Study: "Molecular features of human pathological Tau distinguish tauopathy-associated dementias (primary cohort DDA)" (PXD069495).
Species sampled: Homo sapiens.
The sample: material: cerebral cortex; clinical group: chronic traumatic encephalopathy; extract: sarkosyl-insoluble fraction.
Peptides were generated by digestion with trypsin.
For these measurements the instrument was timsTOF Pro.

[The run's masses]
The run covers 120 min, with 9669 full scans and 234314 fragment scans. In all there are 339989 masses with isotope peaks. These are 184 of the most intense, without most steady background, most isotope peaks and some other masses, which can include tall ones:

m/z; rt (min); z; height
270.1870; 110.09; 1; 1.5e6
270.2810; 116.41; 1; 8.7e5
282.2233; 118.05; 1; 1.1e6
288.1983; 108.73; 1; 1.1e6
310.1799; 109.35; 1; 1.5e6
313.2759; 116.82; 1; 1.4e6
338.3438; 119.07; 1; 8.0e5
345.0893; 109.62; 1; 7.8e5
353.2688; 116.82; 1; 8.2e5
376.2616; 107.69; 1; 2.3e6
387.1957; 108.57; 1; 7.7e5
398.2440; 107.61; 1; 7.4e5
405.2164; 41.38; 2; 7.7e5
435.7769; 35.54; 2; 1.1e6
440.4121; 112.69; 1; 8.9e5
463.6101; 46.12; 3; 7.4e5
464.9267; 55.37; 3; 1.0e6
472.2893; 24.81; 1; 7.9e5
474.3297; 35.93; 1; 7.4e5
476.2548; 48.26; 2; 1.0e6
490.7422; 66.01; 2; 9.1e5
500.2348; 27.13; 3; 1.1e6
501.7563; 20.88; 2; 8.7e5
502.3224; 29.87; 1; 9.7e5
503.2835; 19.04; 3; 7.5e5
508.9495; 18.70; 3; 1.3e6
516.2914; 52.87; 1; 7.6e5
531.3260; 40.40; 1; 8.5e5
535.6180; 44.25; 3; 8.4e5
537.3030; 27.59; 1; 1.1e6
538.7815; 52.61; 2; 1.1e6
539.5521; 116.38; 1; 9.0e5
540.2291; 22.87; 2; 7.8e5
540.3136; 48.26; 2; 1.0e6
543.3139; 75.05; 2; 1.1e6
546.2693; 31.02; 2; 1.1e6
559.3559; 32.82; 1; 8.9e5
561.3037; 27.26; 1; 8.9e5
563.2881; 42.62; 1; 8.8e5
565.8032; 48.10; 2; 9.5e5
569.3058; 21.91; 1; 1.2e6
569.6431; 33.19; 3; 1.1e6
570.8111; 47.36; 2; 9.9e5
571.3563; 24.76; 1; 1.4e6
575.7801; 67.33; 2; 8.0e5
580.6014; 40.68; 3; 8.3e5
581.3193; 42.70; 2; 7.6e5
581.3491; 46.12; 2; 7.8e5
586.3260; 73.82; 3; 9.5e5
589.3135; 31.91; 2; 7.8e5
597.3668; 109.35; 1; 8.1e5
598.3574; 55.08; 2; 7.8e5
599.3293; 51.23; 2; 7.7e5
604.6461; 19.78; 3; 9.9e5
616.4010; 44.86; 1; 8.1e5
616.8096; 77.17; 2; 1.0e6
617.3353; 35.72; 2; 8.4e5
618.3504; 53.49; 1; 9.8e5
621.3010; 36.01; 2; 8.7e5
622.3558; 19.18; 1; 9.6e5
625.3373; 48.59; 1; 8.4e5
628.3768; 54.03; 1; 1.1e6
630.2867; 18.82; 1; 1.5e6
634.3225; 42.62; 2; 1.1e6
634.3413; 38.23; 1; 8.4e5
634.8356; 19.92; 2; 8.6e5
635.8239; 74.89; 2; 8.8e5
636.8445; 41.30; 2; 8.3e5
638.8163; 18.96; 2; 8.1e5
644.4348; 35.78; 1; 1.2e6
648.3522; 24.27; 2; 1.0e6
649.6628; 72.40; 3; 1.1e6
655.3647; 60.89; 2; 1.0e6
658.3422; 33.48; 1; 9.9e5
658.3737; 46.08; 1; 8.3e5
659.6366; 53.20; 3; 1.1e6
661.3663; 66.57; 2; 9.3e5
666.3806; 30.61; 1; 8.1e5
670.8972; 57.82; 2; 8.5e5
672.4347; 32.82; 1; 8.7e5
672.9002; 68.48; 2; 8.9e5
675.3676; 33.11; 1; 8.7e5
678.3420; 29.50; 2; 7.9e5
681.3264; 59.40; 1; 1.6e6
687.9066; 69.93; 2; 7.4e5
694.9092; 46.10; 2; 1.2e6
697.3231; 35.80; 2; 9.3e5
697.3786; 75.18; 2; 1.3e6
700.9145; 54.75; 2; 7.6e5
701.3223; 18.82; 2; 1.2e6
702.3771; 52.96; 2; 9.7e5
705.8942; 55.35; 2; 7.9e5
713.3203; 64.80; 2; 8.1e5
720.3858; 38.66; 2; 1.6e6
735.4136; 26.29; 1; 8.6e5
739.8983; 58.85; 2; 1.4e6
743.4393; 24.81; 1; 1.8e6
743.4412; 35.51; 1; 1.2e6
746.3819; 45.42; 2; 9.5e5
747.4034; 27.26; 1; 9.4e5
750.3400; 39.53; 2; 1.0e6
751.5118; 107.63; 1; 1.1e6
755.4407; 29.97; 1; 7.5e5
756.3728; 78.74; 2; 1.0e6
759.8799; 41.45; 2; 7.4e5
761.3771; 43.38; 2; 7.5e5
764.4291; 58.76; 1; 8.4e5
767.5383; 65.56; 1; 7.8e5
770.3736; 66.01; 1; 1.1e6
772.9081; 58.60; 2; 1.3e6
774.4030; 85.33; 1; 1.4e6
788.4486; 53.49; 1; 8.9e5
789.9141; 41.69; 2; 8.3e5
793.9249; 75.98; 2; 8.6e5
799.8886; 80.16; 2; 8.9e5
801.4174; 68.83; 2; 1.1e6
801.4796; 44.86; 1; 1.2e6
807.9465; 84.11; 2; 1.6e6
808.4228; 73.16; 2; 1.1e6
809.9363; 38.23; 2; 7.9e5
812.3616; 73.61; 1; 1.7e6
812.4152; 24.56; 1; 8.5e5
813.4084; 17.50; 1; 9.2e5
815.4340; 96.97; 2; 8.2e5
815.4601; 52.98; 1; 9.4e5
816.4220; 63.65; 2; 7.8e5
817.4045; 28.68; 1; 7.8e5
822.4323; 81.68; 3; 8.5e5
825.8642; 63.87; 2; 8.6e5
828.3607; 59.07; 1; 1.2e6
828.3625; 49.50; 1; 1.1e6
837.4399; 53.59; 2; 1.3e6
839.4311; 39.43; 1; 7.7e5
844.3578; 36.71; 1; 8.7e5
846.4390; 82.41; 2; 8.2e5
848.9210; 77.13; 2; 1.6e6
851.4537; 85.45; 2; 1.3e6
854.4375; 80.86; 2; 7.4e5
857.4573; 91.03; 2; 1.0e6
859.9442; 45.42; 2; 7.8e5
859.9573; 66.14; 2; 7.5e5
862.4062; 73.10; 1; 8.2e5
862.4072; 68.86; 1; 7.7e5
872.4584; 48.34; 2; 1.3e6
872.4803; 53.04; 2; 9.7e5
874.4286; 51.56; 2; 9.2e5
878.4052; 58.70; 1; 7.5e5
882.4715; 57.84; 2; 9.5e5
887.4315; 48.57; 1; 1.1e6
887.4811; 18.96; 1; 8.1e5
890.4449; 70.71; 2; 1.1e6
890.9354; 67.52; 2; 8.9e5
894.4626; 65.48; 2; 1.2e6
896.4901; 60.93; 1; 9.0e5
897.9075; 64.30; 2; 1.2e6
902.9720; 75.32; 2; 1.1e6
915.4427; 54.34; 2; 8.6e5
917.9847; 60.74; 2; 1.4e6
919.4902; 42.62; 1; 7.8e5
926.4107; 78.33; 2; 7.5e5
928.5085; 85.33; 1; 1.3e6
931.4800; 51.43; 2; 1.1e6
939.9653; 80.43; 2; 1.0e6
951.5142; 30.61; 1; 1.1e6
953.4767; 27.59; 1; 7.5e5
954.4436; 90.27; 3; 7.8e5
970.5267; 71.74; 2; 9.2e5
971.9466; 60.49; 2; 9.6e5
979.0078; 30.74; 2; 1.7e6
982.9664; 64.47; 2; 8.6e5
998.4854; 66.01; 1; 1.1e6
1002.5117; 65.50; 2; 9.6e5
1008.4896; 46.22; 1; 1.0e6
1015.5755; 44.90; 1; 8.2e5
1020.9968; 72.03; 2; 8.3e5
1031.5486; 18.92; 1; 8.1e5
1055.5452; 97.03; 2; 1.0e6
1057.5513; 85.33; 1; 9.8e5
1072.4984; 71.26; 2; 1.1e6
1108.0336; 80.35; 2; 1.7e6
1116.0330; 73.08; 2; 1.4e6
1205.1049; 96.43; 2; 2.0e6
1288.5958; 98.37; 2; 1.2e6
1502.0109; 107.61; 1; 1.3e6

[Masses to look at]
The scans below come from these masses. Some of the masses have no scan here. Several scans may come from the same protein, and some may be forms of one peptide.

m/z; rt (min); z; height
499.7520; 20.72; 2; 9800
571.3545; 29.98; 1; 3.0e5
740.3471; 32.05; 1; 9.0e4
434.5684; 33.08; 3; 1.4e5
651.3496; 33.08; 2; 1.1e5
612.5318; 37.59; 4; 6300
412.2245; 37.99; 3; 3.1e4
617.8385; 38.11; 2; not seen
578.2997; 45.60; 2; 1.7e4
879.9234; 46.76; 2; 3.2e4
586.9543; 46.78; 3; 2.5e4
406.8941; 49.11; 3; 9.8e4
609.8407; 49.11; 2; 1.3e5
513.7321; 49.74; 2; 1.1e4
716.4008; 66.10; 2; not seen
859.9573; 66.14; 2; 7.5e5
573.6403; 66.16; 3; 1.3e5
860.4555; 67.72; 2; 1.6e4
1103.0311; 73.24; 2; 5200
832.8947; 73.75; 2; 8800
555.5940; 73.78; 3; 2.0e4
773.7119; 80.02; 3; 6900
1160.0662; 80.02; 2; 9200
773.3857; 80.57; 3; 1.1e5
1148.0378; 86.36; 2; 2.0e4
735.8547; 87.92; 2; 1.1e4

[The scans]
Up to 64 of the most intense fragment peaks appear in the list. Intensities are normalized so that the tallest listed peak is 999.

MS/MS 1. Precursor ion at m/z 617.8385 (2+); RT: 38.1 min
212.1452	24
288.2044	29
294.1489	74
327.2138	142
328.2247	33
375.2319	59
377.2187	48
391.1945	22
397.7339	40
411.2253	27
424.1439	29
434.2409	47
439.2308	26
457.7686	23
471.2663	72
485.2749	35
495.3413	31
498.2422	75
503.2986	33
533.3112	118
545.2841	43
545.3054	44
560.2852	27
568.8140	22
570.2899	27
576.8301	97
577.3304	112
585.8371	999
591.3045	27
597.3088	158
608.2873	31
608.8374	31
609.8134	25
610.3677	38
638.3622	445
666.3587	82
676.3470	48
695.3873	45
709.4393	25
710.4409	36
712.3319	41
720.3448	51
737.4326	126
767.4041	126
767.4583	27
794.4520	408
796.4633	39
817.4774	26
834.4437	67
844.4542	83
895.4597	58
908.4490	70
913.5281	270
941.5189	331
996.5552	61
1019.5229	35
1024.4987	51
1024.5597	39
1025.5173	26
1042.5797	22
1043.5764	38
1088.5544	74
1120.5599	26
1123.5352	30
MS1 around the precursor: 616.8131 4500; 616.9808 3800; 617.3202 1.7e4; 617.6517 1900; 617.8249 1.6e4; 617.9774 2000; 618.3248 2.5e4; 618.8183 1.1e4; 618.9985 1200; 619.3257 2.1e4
Best hit: GLRPVDVGFM(ox)K (99%)
Explained peaks: y2 = 294.1489, b3 = 327.2138, y3-CH4SO = 377.2187, b8^2 = 397.7339, internal PVDV = 411.2253, y4-CH4SO = 434.2409, b9^2 = 471.2663, y4 = 498.2422, y5-CH4SO = 533.3112, parent-CH4SO^2 = 585.8371, y5 = 597.3088, parent-H2O^2 = 608.8374, a6 = 610.3677, b6 = 638.3622, a7 = 709.4393, y6 = 712.3319, b7 = 737.4326, b8 = 794.4520, y8-CH4SO = 844.4542, y8 = 908.4490, a9 = 913.5281, b9 = 941.5189, b10-CH4SO = 1024.5597, b10 = 1088.5544

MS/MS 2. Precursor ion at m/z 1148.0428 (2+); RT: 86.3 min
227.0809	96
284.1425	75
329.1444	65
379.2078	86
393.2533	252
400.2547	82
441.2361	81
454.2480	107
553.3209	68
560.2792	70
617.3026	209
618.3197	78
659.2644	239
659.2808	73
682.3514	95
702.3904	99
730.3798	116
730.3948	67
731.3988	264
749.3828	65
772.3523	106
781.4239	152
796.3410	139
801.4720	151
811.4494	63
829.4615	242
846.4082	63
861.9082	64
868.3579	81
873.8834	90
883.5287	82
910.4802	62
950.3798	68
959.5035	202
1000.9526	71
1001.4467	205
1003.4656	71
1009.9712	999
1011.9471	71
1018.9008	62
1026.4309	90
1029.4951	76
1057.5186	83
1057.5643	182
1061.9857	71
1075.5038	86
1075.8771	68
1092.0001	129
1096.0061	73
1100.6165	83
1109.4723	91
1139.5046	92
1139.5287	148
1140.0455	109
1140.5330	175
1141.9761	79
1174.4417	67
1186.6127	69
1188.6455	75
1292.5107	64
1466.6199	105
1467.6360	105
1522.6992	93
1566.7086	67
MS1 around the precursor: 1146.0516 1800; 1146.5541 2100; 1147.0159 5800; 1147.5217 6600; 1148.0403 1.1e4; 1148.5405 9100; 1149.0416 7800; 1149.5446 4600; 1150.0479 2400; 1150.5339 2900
Best hit: LYPWGIVEVENQAHC(triox)DFVK (85%); or other (15%)
Explained peaks: y3 = 393.2533, internal PWGI = 454.2480, b4 = 560.2792, b5 = 617.3026, y5 = 659.2644, internal PWGIVE = 682.3514, b6 = 730.3948, y6 = 796.3410, b7-H2O = 811.4494, b7 = 829.4615, y17-H2O^2 = 1000.9526, y17-NH3^2 = 1001.4467, y17^2 = 1009.9712, b9 = 1057.5643, y9 = 1109.4723, parent-NH3^2 = 1139.5287, b10 = 1186.6127, y12 = 1466.6199

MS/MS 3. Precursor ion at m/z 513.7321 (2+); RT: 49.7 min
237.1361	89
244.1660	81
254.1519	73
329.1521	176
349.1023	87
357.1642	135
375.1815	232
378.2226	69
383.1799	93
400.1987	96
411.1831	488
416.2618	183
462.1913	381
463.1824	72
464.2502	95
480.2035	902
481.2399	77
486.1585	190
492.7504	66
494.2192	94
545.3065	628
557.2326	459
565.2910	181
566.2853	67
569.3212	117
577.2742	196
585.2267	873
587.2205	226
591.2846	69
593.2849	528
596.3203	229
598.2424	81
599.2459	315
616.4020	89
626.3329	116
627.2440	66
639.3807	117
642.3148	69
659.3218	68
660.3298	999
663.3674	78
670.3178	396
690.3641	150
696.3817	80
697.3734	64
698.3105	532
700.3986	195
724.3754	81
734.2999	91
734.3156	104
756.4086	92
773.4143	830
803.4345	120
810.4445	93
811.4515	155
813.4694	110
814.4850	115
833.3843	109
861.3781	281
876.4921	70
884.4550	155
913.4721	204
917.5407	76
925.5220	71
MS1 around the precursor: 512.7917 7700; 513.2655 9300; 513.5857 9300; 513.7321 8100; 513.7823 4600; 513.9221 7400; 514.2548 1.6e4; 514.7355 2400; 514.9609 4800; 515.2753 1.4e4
Best hit: VHC(pam)C(pam)LYF (90%)
Explained peaks: b2 = 237.1361, y2 = 329.1521, b3 = 411.1831, a4 = 557.2326, b4 = 585.2267, a5 = 670.3178, b5 = 698.3105, a6 = 833.3843, b6 = 861.3781

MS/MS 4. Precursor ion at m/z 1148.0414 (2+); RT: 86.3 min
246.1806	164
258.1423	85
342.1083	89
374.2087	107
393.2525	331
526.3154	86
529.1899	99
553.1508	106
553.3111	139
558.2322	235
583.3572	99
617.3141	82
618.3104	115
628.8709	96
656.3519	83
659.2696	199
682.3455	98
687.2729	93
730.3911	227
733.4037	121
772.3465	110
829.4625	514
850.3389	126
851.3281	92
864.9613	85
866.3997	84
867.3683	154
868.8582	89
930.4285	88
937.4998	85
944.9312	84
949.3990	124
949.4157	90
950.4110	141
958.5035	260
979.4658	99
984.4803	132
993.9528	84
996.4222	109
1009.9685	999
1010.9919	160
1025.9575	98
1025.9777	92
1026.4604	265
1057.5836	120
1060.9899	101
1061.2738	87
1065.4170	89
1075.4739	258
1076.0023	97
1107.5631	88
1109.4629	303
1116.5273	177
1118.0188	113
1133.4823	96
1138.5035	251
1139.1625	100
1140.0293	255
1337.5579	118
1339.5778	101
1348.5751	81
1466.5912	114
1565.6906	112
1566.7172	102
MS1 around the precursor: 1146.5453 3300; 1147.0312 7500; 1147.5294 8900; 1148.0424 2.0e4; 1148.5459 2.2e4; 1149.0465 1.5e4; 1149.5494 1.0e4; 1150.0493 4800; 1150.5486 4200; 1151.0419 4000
The same precursor as scan 2 and at about the same time. Recurring here: that scan's b5, b6, b7, b9, y3, y5, y9 and y17^2.
Best hit: LYPWGIVEVENQAHC(triox)DFVK (90%)
Explained peaks: y2 = 246.1806, b3 = 374.2087, y3 = 393.2525, internal PWGIV = 553.3111, b5 = 617.3141, y5 = 659.2696, b6 = 730.3911, b7 = 829.4625, y7-NH3 = 850.3389, y7 = 867.3683, b8 = 958.5035, y17^2 = 1009.9685, b9 = 1057.5836, y9 = 1109.4629, y13 = 1565.6906

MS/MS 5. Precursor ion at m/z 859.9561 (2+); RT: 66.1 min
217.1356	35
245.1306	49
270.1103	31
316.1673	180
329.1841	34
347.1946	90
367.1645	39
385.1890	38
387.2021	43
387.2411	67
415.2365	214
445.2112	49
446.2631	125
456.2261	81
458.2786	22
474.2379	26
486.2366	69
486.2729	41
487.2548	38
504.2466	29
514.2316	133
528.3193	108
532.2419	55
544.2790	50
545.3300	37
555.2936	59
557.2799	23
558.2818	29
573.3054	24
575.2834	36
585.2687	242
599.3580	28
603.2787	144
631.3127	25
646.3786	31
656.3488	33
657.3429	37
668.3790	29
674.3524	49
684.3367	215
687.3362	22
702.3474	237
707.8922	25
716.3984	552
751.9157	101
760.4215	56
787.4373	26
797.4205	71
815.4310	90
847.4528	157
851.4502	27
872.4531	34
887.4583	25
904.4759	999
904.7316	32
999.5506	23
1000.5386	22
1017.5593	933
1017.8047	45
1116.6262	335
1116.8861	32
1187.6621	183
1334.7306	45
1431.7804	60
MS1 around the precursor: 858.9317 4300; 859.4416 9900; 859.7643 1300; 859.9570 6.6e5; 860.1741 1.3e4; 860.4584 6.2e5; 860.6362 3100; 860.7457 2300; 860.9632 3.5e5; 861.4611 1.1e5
Best hit: ESAPFAVIGSNTVVEAK (99%)
Explained peaks: internal PF-CO = 217.1356, internal PF = 245.1306, b3-H2O = 270.1103, internal APF = 316.1673, y3-H2O = 329.1841, y3 = 347.1946, b4-H2O = 367.1645, internal APFA = 387.2021, internal PFAV = 415.2365, y4 = 446.2631, a5 = 504.2466, b5-H2O = 514.2316, internal PFAVI = 528.3193, b5 = 532.2419, y5 = 545.3300, a6 = 575.2834, b6-H2O = 585.2687, b6 = 603.2787, y6 = 646.3786, a7 = 674.3524, b7-H2O = 684.3367, b7 = 702.3474, y14^2 = 716.3984, y15^2 = 751.9157, y7 = 760.4215, a8 = 787.4373, b8-H2O = 797.4205, b8 = 815.4310, y8 = 847.4528, b9 = 872.4531, y9 = 904.4759, y10-H2O = 999.5506, y10-NH3 = 1000.5386, y10 = 1017.5593, y11 = 1116.6262, y12 = 1187.6621, y13 = 1334.7306, y14 = 1431.7804

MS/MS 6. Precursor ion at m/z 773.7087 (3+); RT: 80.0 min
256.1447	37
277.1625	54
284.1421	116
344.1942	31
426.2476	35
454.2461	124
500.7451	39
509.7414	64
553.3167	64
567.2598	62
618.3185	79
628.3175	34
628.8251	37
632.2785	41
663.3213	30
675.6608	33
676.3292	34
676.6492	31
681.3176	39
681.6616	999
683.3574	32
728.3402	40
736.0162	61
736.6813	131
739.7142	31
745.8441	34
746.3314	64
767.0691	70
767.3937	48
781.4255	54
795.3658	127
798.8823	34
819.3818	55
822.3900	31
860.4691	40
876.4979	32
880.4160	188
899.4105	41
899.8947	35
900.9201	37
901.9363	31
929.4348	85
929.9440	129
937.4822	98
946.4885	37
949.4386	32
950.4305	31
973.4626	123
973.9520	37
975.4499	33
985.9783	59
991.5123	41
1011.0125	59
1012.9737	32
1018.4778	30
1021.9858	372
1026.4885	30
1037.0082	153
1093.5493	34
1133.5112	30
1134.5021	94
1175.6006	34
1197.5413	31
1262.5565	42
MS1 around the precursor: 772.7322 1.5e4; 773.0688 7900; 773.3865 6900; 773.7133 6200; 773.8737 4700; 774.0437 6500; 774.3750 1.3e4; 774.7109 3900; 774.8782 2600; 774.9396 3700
Best hit: LYPWGIVEVEN(deam)QAHC(pam)DFVK (98%)
Explained peaks: internal PWGI = 454.2461, y8-H2O^2 = 500.7451, y8^2 = 509.7414, internal PWGIV = 553.3167, y9^2 = 567.2598, y11^2 = 681.3176, y17^3 = 681.6616, y18^3 = 736.0162, y12^2 = 745.8441, y13^2 = 795.3658, y6 = 819.3818, y15^2 = 880.4160, y16^2 = 973.4626, y17-H2O^2 = 1012.9737, y8 = 1018.4778, y17^2 = 1021.9858, y9 = 1133.5112, y10 = 1262.5565

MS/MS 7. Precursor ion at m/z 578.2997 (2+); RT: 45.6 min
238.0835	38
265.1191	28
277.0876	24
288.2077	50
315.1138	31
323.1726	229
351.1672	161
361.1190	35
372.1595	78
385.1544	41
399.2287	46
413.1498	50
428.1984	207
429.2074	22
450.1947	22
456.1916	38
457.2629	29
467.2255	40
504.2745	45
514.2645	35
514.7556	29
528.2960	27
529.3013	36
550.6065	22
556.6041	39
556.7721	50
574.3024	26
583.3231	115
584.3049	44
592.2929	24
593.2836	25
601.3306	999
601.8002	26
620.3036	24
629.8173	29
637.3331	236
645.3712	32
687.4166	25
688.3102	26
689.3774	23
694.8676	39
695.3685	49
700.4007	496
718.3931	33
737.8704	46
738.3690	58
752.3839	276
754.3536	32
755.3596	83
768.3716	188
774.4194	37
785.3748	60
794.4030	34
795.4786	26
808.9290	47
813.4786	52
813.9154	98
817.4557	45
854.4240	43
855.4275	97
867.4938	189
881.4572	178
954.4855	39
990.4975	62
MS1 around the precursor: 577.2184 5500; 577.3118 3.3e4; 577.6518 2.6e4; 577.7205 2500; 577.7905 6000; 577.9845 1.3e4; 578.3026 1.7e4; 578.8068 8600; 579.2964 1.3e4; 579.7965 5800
Best hit: AD(-h2o)C(pam)LVPSEIR (85%); or other (15%)
Explained peaks: y2 = 288.2077, a3 = 315.1138, internal D(-h2o)C(pam)L = 385.1544, y3-H2O = 399.2287, a4 = 428.1984, b4 = 456.1916, y4 = 504.2745, y5-H2O = 583.3231, y5-NH3 = 584.3049, y5 = 601.3306, y6 = 700.4007, y7-H2O = 795.4786, y7 = 813.4786

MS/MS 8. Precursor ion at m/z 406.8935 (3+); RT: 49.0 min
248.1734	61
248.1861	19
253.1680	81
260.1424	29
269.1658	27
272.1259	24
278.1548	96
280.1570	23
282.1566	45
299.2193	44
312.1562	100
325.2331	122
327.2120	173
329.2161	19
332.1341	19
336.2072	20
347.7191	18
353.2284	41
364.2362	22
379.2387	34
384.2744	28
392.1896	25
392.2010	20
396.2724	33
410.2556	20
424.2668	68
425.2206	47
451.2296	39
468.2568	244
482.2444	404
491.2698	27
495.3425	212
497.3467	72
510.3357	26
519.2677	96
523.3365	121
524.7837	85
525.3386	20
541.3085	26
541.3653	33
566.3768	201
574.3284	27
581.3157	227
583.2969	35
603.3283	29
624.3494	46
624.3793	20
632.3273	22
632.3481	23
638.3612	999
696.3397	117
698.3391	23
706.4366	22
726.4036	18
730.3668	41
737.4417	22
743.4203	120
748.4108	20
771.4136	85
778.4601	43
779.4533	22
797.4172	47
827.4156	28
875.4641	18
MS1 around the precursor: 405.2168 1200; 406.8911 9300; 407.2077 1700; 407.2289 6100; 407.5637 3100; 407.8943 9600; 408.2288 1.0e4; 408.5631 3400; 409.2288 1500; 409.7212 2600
Compared with scan 1, the neutral mass is about 16.00 Da lighter. The peaks in common include that scan's b3, b6 and b7. Moved by the same mass: scan 1's y4 to 482.2444, y5 to 581.3157, y6 to 696.3397.
Best hit: GLRPVDVGFMK (99%)
Explained peaks: b5-H2O^2 = 253.1680, y2-H2O = 260.1424, internal DVG = 272.1259, y2 = 278.1548, a3 = 299.2193, internal PVD = 312.1562, b3 = 327.2120, internal RPV = 353.2284, a4 = 396.2724, b4 = 424.2668, y3 = 425.2206, internal RPVD = 468.2568, y4 = 482.2444, a5 = 495.3425, b5 = 523.3365, y9^2 = 524.7837, y5 = 581.3157, b6 = 638.3612, y6 = 696.3397, b7 = 737.4417

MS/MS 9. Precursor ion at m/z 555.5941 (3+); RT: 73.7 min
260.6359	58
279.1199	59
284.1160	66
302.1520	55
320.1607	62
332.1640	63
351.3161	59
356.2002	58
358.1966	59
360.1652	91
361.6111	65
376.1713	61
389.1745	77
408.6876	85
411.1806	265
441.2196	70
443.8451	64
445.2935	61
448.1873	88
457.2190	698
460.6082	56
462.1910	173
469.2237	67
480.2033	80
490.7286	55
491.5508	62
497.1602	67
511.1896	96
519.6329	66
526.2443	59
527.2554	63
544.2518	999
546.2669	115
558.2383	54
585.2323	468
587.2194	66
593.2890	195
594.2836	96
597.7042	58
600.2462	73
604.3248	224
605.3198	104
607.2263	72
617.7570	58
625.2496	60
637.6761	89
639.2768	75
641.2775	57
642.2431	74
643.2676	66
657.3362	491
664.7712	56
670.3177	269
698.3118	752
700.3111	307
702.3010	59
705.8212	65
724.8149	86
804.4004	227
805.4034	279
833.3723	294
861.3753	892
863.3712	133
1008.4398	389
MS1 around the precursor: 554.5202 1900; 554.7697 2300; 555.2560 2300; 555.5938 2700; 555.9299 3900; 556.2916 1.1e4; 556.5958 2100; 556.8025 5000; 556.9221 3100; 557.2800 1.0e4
Compared with scan 3, the neutral mass is about 638.31 Da heavier. Recurring here: that scan's b3, b4, b5 and b6.
Best hit: VHC(pam)C(pam)LYFISPFGH (99%)
Explained peaks: internal PFG = 302.1520, y3 = 360.1652, b3 = 411.1806, y4 = 457.2190, y5-H2O = 526.2443, y5 = 544.2518, b4 = 585.2323, internal C(pam)C(pam)LY = 625.2496, y6 = 657.3362, a5 = 670.3177, b5 = 698.3118, y11-H2O^2 = 705.8212, y7 = 804.4004, b6 = 861.3753, b7 = 1008.4398

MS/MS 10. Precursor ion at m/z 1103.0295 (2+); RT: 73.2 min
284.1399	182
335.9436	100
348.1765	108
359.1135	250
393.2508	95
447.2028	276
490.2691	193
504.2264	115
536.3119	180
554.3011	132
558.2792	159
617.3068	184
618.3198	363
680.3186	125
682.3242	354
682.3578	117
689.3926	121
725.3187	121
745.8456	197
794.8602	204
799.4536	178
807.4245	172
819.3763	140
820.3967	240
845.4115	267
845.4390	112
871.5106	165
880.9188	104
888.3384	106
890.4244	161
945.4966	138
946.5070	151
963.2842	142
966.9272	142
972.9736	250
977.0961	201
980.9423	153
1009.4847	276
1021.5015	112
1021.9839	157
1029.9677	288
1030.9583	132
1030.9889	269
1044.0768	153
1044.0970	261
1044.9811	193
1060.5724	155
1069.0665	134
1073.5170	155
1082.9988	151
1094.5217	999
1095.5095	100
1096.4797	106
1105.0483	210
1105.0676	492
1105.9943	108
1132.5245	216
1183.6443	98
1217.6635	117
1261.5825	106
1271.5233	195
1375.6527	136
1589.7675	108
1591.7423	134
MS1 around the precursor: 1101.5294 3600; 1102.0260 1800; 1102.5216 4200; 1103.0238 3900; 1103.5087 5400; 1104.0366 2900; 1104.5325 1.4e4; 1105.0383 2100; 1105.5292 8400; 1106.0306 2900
Best hit: YPWGIVEVENQAHC(pam)DFVK (99%)
Explained peaks: y3 = 393.2508, b3 = 447.2028, y4-H2O = 490.2691, b4 = 504.2264, b5 = 617.3068, y5 = 682.3242, internal PWGIVE = 682.3578, y13^2 = 794.8602, y6 = 819.3763, b7 = 845.4115, y7 = 890.4244, y16^2 = 972.9736, y17^2 = 1021.5015, b17^2 = 1029.9677, b9 = 1073.5170, parent-NH3^2 = 1094.5217, y9 = 1132.5245, y10 = 1261.5825

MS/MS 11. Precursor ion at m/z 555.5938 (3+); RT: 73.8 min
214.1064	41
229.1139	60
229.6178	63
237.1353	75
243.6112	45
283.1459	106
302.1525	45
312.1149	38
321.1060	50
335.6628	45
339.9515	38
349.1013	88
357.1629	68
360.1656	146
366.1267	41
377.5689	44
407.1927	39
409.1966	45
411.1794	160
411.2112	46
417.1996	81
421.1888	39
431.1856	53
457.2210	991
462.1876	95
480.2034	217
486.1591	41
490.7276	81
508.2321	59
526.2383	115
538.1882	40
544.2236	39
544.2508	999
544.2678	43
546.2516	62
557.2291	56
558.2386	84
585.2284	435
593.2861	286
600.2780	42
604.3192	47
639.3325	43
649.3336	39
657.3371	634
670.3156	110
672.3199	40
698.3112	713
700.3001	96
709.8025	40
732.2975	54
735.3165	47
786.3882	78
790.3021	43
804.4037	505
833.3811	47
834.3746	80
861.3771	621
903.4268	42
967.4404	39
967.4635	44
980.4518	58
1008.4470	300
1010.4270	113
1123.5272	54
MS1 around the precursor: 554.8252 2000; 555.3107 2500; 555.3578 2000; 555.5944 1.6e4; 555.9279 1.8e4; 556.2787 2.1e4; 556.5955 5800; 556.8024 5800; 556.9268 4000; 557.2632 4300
Same precursor as scan 9 and at about the same time. The peaks in common include that scan's b5, b6, b7, y3, y4, y5, y6 and y7.
Best hit: VHC(pam)C(pam)LYFISPFGH (99%)
Explained peaks: y4^2 = 229.1139, b2 = 237.1353, internal PFG = 302.1525, internal HC(pam) = 312.1149, internal C(pam)C(pam)-CO = 321.1060, internal C(pam)C(pam) = 349.1013, y3 = 360.1656, b3 = 411.1794, b6^2 = 431.1856, y4 = 457.2210, internal C(pam)C(pam)L = 462.1876, internal HC(pam)C(pam) = 486.1591, y5-H2O = 526.2383, y5 = 544.2508, a4 = 557.2291, b4 = 585.2284, y6-H2O = 639.3325, y6 = 657.3371, a5 = 670.3156, b5 = 698.3112, y7-H2O = 786.3882, y7 = 804.4037, a6 = 833.3811, b6 = 861.3771, y8 = 967.4635, a7 = 980.4518, b7 = 1008.4470

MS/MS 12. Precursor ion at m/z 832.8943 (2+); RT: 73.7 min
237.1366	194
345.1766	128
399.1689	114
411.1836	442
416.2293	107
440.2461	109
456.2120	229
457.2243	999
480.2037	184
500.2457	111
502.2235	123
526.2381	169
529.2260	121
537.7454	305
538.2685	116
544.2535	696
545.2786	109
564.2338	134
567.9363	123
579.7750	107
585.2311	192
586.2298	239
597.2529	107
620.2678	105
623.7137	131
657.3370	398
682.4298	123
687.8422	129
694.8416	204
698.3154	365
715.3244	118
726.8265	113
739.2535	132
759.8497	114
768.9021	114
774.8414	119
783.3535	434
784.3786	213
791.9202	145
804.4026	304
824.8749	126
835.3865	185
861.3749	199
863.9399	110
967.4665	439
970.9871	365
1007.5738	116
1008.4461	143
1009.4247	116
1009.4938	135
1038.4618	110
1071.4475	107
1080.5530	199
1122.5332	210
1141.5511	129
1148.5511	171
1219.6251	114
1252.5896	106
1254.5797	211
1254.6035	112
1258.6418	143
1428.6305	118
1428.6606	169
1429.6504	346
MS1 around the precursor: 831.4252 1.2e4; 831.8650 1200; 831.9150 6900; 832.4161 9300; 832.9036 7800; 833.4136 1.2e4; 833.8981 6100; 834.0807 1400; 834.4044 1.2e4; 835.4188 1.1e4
Same neutral mass as scan 9, at another charge and at about the same time. Recurring here: scan 9's b4, b5, b6, b7, y4, y5, y6 and y7.
Best hit: VHC(pam)C(pam)LYFISPFGH (99%)
Explained peaks: b2 = 237.1366, b3 = 411.1836, y4 = 457.2243, y5-H2O = 526.2381, y5 = 544.2535, b4 = 585.2311, y6 = 657.3370, b5 = 698.3154, y12^2 = 783.3535, y7 = 804.4026, b6 = 861.3749, y8 = 967.4665, b7 = 1008.4461, y9 = 1080.5530, y10 = 1254.6035, y11 = 1428.6305

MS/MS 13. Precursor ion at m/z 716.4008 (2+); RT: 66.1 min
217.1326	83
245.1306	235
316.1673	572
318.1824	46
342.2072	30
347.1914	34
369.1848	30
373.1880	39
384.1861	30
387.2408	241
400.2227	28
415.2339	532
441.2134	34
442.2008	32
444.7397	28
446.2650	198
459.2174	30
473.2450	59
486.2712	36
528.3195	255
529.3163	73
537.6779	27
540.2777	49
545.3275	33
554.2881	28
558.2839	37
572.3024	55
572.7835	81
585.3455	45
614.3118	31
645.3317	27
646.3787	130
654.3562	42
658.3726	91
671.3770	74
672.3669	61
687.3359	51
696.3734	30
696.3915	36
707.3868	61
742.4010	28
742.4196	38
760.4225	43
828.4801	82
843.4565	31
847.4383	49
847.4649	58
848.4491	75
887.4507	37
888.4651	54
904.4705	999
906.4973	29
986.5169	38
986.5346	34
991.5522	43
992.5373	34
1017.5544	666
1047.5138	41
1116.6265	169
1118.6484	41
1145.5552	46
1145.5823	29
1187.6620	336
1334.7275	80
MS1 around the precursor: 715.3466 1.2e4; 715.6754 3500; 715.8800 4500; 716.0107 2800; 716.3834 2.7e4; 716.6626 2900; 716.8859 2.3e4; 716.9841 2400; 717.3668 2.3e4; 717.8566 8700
Against scan 5, this peptide measures about 287.11 Da lighter. Shared peaks include that scan's y6, y7, y8, y9, y10, y11, y12 and y13. Moved by the same mass: scan 5's b5 to 245.1306 (b2 here), b6 to 316.1673 (b3 here), b7 to 415.2339 (b4 here), b8 to 528.3195 (b5 here), b9 to 585.3455 (b6 here).
Best hit: PFAVIGSNTVVEAK (99%)
Explained peaks: a2 = 217.1326, b2 = 245.1306, b3 = 316.1673, internal FAV = 318.1824, y3 = 347.1914, a4 = 387.2408, b4 = 415.2339, y4 = 446.2650, b5 = 528.3195, y5 = 545.3275, b6 = 585.3455, y6 = 646.3787, b7-H2O = 654.3562, b7 = 672.3669, parent-H2O^2 = 707.3868, y7-H2O = 742.4010, y7 = 760.4225, y8 = 847.4649, b9 = 887.4507, y9 = 904.4705, b10 = 986.5346, y10 = 1017.5544, y11 = 1116.6265, y12 = 1187.6620, y13 = 1334.7275

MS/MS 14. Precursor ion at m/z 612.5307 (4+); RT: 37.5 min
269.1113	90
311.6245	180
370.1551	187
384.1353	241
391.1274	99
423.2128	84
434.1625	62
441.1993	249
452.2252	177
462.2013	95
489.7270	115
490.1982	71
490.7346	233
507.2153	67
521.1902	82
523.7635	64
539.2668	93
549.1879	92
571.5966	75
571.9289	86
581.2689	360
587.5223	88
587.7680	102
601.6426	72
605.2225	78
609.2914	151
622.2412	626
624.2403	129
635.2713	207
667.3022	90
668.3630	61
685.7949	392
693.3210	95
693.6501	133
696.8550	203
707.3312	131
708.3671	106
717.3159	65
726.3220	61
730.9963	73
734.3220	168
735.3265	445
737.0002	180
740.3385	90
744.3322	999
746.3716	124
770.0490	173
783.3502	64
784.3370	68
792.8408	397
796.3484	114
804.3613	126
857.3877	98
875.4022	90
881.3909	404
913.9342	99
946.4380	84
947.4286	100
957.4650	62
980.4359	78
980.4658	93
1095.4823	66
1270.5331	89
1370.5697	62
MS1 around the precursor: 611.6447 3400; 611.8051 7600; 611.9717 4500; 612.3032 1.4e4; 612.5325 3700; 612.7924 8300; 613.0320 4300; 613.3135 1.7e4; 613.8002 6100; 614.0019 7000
Best hit: THMHDLKDVTC(pam)DVHYENYR (99%)
Explained peaks: b5^2 = 311.6245, b3 = 370.1551, internal MHD = 384.1353, internal TC(pam)D = 391.1274, b7-H2O^2 = 423.2128, y6^2 = 441.1993, y3 = 452.2252, b8^2 = 489.7270, internal DVTC(pam) = 490.1982, y7^2 = 490.7346, b4 = 507.2153, internal HMHD = 521.1902, b9^2 = 539.2668, y13^3 = 571.5966, y13^3 M+1 = 571.9289, y4 = 581.2689, y14^3 = 609.2914, b5 = 622.2412, y9^2 = 635.2713, y10^2 = 685.7949, y16^3 = 693.3210, y16^3 M+1 = 693.6501, a6 = 707.3312, b6-H2O = 717.3159, y5-H2O = 726.3220, b12^2 = 734.3220, b6 = 735.3265, y17^3 = 737.0002, y5 = 744.3322, y12-NH3^2 = 784.3370, y12^2 = 792.8408, y6 = 881.3909, y7 = 980.4658, y8 = 1095.4823

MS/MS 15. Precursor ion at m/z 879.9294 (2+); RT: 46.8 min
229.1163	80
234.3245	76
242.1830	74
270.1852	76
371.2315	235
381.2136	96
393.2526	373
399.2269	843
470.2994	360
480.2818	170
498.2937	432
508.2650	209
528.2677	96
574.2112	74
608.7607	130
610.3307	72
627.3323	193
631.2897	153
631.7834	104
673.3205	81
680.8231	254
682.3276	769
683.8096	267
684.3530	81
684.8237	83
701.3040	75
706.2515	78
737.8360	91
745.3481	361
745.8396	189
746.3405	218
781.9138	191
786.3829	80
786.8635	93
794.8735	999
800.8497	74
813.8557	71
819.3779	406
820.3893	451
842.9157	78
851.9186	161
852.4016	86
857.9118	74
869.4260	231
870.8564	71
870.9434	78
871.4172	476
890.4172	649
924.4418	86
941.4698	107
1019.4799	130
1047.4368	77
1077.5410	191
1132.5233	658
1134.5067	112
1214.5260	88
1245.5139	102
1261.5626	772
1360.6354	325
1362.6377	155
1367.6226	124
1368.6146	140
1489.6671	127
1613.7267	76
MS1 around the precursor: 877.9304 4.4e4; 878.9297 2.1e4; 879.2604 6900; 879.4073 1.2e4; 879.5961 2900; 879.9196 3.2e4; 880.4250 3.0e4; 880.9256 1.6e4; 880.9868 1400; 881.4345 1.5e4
Against scan 10, the neutral mass is about 446.20 Da lighter. Shared peaks include scan 10's y3, y5, y6, y7, y9, y10 and y13^2. Moved by the same mass: scan 10's b9 to 627.3323 (b6 here).
Best hit: GIVEVENQAHC(pam)DFVK (99%)
Explained peaks: a3 = 242.1830, b3 = 270.1852, a4 = 371.2315, b4-H2O = 381.2136, y3 = 393.2526, b4 = 399.2269, a5 = 470.2994, b5-H2O = 480.2818, b5 = 498.2937, internal HC(pam)DF = 574.2112, b6 = 627.3323, y10^2 = 631.2897, y11^2 = 680.8231, y5 = 682.3276, b12^2 = 683.8096, y12^2 = 745.3481, y13^2 = 794.8735, y6 = 819.3779, y14-NH3^2 = 842.9157, b8-NH3 = 852.4016, b8 = 869.4260, parent-NH3^2 = 871.4172, y7 = 890.4172, b10 = 1077.5410, y9 = 1132.5233, y10 = 1261.5626, y11 = 1360.6354, y12 = 1489.6671

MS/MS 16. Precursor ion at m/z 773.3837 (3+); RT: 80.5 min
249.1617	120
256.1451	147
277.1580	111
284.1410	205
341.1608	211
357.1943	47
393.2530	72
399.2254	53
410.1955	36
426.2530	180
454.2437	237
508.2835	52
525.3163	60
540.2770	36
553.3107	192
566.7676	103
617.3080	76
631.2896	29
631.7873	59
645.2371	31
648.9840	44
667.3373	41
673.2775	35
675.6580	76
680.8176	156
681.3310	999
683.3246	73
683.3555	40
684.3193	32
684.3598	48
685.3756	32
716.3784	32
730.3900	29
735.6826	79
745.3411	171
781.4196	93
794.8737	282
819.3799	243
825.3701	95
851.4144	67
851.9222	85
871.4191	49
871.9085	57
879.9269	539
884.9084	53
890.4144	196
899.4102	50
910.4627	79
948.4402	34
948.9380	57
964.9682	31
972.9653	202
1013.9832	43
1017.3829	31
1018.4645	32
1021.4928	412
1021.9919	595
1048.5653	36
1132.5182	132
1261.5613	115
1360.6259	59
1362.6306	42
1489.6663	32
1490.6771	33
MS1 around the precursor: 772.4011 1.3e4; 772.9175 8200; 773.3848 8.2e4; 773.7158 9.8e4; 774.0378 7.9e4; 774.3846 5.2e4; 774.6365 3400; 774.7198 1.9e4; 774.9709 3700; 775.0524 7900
Against scan 6, this peptide measures about 0.98 Da lighter. Recurring here: scan 6's y6 and y8. Shifted by that mass, divided by the ion's charge: that scan's y9 to 1132.5182, y9^2 to 566.7676, y10 to 1261.5613, y11^2 to 680.8176, y12^2 to 745.3411.
Best hit: LYPWGIVEVENQAHC(pam)DFVK (99%)
Explained peaks: a2 = 249.1617, internal PW-CO = 256.1451, b2 = 277.1580, internal PW = 284.1410, internal PWG = 341.1608, internal WGI = 357.1943, y3 = 393.2530, internal GIVE = 399.2254, y6^2 = 410.1955, internal PWGI = 454.2437, internal PWGIV = 553.3107, y9^2 = 566.7676, b5 = 617.3080, y10^2 = 631.2896, y16^3 = 648.9840, y11^2 = 680.8176, y17^3 = 681.3310, b6 = 730.3900, y18^3 = 735.6826, y12^2 = 745.3411, y13^2 = 794.8737, y6 = 819.3799, y14^2 = 851.4144, y14^2 M+1 = 851.9222, y15-NH3^2 = 871.4191, y15^2 = 879.9269, y7 = 890.4144, y16^2 = 972.9653, y8 = 1018.4645, y17^2 = 1021.4928, y17^2 M+1 = 1021.9919, y9 = 1132.5182, y10 = 1261.5613, y11 = 1360.6259, y12 = 1489.6663, y12 M+1 = 1490.6771

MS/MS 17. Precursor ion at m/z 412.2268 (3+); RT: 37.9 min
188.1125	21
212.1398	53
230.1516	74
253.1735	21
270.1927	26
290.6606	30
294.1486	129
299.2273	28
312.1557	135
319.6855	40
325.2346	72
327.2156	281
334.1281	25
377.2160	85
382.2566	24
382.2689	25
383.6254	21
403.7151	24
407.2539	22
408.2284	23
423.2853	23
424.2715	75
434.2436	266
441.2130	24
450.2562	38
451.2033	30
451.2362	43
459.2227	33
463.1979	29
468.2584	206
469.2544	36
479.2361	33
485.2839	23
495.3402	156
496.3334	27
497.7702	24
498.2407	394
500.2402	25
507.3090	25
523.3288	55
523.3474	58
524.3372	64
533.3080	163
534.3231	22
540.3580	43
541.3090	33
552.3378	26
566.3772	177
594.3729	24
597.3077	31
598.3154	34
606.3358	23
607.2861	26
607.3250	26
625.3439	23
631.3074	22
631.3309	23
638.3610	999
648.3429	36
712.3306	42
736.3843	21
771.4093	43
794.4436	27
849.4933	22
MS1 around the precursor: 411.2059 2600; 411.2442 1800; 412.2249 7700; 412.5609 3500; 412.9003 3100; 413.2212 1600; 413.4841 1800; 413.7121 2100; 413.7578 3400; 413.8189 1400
Same neutral mass as scan 1, at another charge and at about the same time. Shared peaks include that scan's b3, b6, b8, y2, y4, y5 and y6.
Best hit: GLRPVDVGFM(ox)K (99%)
Explained peaks: y2-CH4SO = 230.1516, internal LR = 270.1927, y2 = 294.1486, internal PVD = 312.1557, b6^2 = 319.6855, b3 = 327.2156, y3-CH4SO = 377.2160, b4 = 424.2715, y4-CH4SO = 434.2436, y3 = 441.2130, internal VGFM(ox) = 451.2033, internal RPVD = 468.2584, a5 = 495.3402, y4 = 498.2407, b5 = 523.3288, y5-CH4SO = 533.3080, y5 = 597.3077, b6 = 638.3610, y6 = 712.3306, b8 = 794.4436

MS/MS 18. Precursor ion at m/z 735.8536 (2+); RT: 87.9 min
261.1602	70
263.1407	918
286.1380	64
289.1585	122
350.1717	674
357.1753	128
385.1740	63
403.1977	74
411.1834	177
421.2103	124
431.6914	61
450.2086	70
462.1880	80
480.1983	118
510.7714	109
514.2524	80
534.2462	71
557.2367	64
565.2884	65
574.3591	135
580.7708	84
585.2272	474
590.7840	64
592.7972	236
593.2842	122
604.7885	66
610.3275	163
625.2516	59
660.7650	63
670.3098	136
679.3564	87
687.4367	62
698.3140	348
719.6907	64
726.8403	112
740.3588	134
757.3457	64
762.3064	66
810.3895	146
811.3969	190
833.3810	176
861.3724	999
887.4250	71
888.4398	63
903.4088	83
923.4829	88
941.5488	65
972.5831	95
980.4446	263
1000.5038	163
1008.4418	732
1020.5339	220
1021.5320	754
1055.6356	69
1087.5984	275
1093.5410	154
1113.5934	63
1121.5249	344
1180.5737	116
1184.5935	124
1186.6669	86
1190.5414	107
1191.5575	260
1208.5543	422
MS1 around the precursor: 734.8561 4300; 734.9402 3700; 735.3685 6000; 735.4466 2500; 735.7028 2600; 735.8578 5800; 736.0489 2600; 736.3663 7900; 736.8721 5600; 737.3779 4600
Relative to scan 11, this peptide measures about 194.07 Da lighter. Shared peaks include scan 11's b3, b4, b5, b6 and b7. Shifted by that mass: that scan's y7 to 610.3275 (y5 here).
Best hit: VHC(pam)C(pam)LYFISPF (99%)
Explained peaks: internal FI = 261.1602, y2 = 263.1407, y3 = 350.1717, b3 = 411.1834, internal C(pam)C(pam)L = 462.1880, a4 = 557.2367, b4 = 585.2272, b9^2 = 604.7885, y5 = 610.3275, internal C(pam)C(pam)LY = 625.2516, b5 = 698.3140, parent-H2O^2 = 726.8403, a6 = 833.3810, b6 = 861.3724, a7 = 980.4446, b7 = 1008.4418, a8 = 1093.5410, b8 = 1121.5249, a9 = 1180.5737, b9-H2O = 1190.5414, b9 = 1208.5543

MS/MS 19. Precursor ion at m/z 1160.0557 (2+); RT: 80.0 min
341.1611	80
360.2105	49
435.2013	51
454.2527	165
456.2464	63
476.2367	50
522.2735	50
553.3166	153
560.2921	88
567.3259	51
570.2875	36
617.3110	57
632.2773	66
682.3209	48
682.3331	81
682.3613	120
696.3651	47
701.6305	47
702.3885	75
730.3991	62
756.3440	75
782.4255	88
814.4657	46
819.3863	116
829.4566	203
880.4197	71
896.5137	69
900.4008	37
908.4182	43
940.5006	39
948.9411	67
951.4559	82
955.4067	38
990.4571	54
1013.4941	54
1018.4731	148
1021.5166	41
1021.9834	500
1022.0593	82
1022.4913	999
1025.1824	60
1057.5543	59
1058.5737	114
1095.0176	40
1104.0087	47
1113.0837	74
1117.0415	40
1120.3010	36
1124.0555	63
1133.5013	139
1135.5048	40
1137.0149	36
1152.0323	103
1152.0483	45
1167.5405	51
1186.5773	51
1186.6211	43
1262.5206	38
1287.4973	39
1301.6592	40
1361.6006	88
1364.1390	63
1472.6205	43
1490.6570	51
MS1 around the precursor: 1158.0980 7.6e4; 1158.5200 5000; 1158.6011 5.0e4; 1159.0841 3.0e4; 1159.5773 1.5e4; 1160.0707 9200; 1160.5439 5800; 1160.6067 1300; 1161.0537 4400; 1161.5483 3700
The same neutral mass as scan 6, in a different charge state and at about the same time. The peaks in common include scan 6's y6, y8, y9, y15^2 and y17^2.
Best hit: LYPWGIVEVEN(deam)QAHC(pam)DFVK (99%)
Explained peaks: internal PWG = 341.1611, internal PWGIV = 553.3166, b4 = 560.2921, b5 = 617.3110, y5 = 682.3209, b6 = 730.3991, y6 = 819.3863, b7 = 829.4566, y15^2 = 880.4197, b8-H2O = 940.5006, b16-NH3^2 = 955.4067, y8 = 1018.4731, y17^2 = 1021.9834, y17^2 M+1 = 1022.4913, b9 = 1057.5543, y18-NH3^2 = 1095.0176, y9 = 1133.5013, b10 = 1186.6211, b11 = 1301.6592, y11 = 1361.6006, y12-H2O = 1472.6205, y12 = 1490.6570

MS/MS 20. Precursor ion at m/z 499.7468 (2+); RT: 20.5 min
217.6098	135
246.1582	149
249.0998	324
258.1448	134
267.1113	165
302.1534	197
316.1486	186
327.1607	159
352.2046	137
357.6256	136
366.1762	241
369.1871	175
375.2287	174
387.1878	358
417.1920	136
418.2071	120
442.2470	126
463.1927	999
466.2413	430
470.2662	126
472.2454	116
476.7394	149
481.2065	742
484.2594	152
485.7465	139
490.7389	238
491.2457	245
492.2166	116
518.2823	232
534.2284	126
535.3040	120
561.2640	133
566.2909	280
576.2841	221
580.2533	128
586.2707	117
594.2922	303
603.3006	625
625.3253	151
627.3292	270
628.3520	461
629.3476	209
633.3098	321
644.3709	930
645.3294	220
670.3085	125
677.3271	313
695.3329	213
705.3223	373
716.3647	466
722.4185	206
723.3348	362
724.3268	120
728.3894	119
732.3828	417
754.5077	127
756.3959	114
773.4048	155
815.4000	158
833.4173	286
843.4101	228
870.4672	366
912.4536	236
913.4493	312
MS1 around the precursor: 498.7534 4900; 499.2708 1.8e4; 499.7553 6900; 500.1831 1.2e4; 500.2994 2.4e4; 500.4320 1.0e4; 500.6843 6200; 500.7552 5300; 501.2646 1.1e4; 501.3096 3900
Best hit: (fo)-HTVDIEEK (90%)
Explained peaks: b2-H2O = 249.0998, y2-H2O = 258.1448, b2 = 267.1113, b3 = 366.1762, y3-H2O = 387.1878, b4-H2O = 463.1927, b4 = 481.2065, parent-H2O^2 = 490.7389, y4 = 518.2823, b5-H2O = 576.2841, b5 = 594.2922, y5 = 633.3098, b6-H2O = 705.3223, b6 = 723.3348, y6 = 732.3828, y7-H2O = 815.4000, y7 = 833.4173

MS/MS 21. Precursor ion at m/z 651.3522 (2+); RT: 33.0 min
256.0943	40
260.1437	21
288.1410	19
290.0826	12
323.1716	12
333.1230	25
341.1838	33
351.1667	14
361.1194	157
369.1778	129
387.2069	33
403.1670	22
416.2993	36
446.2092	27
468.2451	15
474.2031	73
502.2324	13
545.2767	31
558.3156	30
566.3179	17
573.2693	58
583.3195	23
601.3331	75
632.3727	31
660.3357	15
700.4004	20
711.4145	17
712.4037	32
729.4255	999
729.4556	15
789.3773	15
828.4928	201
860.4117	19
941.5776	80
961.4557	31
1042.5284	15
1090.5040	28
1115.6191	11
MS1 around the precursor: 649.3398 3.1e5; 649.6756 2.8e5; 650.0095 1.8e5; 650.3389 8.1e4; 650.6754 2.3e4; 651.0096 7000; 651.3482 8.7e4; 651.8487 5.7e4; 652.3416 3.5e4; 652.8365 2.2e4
Best hit: ADC(pam)LVPSEIRK (99%)
Explained peaks: internal DC(pam) = 290.0826, a3 = 333.1230, b3 = 361.1194, internal C(pam)LV = 387.2069, internal DC(pam)L = 403.1670, y3 = 416.2993, a4 = 446.2092, b4 = 474.2031, internal DC(pam)LV = 502.2324, a5 = 545.2767, y9^2 = 558.3156, b5 = 573.2693, internal PSEIR = 583.3195, y5 = 632.3727, y6-H2O = 711.4145, y6-NH3 = 712.4037, y6 = 729.4255, y7 = 828.4928, y8 = 941.5776, y9 = 1115.6191

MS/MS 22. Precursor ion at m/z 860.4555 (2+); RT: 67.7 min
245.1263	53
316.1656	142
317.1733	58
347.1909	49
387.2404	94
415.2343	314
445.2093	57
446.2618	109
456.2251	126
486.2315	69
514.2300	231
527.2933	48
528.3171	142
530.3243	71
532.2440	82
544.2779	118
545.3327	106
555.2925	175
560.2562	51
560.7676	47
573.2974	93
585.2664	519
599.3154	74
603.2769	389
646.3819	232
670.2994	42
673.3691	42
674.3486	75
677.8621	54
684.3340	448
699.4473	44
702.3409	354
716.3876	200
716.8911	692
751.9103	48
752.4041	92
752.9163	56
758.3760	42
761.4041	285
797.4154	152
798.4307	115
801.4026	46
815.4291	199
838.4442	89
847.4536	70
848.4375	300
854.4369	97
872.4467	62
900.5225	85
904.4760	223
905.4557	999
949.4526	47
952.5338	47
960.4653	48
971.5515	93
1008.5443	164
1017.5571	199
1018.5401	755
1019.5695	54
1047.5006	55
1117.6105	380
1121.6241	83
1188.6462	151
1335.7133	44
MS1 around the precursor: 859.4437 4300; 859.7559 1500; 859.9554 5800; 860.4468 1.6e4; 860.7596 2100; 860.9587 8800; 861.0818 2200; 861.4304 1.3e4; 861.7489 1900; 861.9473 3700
Relative to scan 5, this peptide measures about 1.00 Da heavier. The peaks in common include that scan's b6, b7, b8, b9, y3, y4, y5 and y6. Shifted by that mass: that scan's y7 to 761.4041, y8 to 848.4375, y9 to 905.4557, y10 to 1018.5401, y11 to 1117.6105.
Best hit: ESAPFAVIGSN(deam)TVVEAK (99%)
Explained peaks: internal PF = 245.1263, internal APF = 316.1656, y3 = 347.1909, internal PFAV = 415.2343, y4 = 446.2618, b5-H2O = 514.2300, internal PFAVI = 528.3171, b5 = 532.2440, y5 = 545.3327, b6-H2O = 585.2664, b6 = 603.2769, y6 = 646.3819, a7 = 674.3486, b7-H2O = 684.3340, b7 = 702.3409, y14^2 = 716.8911, y15^2 = 752.4041, y7 = 761.4041, b8-H2O = 797.4154, b8 = 815.4291, y8 = 848.4375, b9-H2O = 854.4369, b9 = 872.4467, y9 = 905.4557, y10 = 1018.5401, y11 = 1117.6105, y12 = 1188.6462, y13 = 1335.7133

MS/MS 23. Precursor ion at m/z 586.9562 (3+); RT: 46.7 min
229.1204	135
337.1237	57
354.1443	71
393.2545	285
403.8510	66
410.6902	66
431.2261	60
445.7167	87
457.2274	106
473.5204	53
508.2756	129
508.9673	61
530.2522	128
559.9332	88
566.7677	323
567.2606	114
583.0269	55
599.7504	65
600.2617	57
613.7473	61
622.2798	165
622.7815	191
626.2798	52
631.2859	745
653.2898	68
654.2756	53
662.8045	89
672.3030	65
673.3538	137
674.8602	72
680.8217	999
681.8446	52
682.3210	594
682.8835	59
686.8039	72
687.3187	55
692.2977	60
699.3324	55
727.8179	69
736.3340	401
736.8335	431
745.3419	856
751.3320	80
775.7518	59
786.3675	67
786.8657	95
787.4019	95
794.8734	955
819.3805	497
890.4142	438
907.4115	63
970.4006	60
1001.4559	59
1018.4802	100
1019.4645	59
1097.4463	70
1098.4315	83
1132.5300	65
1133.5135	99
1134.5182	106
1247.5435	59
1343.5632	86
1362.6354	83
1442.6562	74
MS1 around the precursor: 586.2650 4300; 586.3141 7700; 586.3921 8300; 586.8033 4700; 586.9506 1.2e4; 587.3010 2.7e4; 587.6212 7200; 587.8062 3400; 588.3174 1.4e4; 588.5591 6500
The same neutral mass as scan 15, in a different charge state and at about the same time. The peaks in common include that scan's y5, y6, y7, y9, y10^2, y11^2, y12^2 and y13^2.
Best hit: GIVEVENQAHC(pam)DFVK (99%)
Explained peaks: internal VE = 229.1204, y3 = 393.2545, y7^2 = 445.7167, internal VEVE = 457.2274, y4 = 508.2756, y13^3 = 530.2522, y9^2 = 566.7677, y10-H2O^2 = 622.2798, y10-NH3^2 = 622.7815, y10^2 = 631.2859, y11-NH3^2 = 672.3030, y11^2 = 680.8217, y5 = 682.3210, y12-H2O^2 = 736.3340, y12-NH3^2 = 736.8335, y12^2 = 745.3419, y13-NH3^2 = 786.3675, y13-NH3^2 M+1 = 786.8657, y13^2 = 794.8734, y6 = 819.3805, y7 = 890.4142, y8-NH3 = 1001.4559, y8 = 1018.4802, y9 = 1132.5300

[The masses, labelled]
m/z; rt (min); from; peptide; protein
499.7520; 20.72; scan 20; (fo)-HTVDIEEK; SEPTIN5
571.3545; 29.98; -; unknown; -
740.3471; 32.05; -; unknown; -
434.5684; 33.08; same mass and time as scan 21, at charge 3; ADC(pam)LVPSEIRK; SEPTIN5
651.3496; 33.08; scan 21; ADC(pam)LVPSEIRK; SEPTIN5
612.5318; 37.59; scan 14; THMHDLKDVTC(pam)DVHYENYR; SEPTIN5
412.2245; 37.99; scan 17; GLRPVDVGFM(ox)K; SEPTIN5
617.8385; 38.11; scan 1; GLRPVDVGFM(ox)K; SEPTIN5
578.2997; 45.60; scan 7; AD(-h2o)C(pam)LVPSEIR; SEPTIN5
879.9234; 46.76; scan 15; GIVEVENQAHC(pam)DFVK; SEPTIN5
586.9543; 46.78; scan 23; GIVEVENQAHC(pam)DFVK; SEPTIN5
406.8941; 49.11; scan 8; GLRPVDVGFMK; SEPTIN5
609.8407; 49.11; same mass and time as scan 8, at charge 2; GLRPVDVGFMK; SEPTIN5
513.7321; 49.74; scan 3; VHC(pam)C(pam)LYF; SEPTIN5 (or a close relative)
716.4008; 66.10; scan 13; PFAVIGSNTVVEAK; SEPTIN5
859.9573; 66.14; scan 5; ESAPFAVIGSNTVVEAK; SEPTIN5
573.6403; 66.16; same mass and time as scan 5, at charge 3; ESAPFAVIGSNTVVEAK; SEPTIN5
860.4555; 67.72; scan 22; ESAPFAVIGSN(deam)TVVEAK; SEPTIN5
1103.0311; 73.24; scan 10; YPWGIVEVENQAHC(pam)DFVK; SEPTIN5
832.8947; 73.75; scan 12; VHC(pam)C(pam)LYFISPFGH; SEPTIN5 (or a close relative)
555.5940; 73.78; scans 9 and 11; VHC(pam)C(pam)LYFISPFGH; SEPTIN5 (or a close relative)
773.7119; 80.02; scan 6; LYPWGIVEVEN(deam)QAHC(pam)DFVK; SEPTIN5
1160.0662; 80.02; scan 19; LYPWGIVEVEN(deam)QAHC(pam)DFVK; SEPTIN5
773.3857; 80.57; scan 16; LYPWGIVEVENQAHC(pam)DFVK; SEPTIN5
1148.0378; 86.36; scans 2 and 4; LYPWGIVEVENQAHC(triox)DFVK; SEPTIN5
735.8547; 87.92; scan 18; VHC(pam)C(pam)LYFISPF; SEPTIN5 (or a close relative)

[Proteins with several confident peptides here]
- Scans 1, 2, 3, 4, 5, 6, 7, 8, 9, 10, 11, 12, 13, 14, 15, 16, 17, 18, 19, 20, 21, 22 and 23: 13 peptides of Septin-5 (SEPTIN5, Q99719). These scans cover residues 91-98, 153-176, 191-201, 240-256, 264-282 and 290-308 of its 369 residues. 3 of the peptides could also come from a close relative.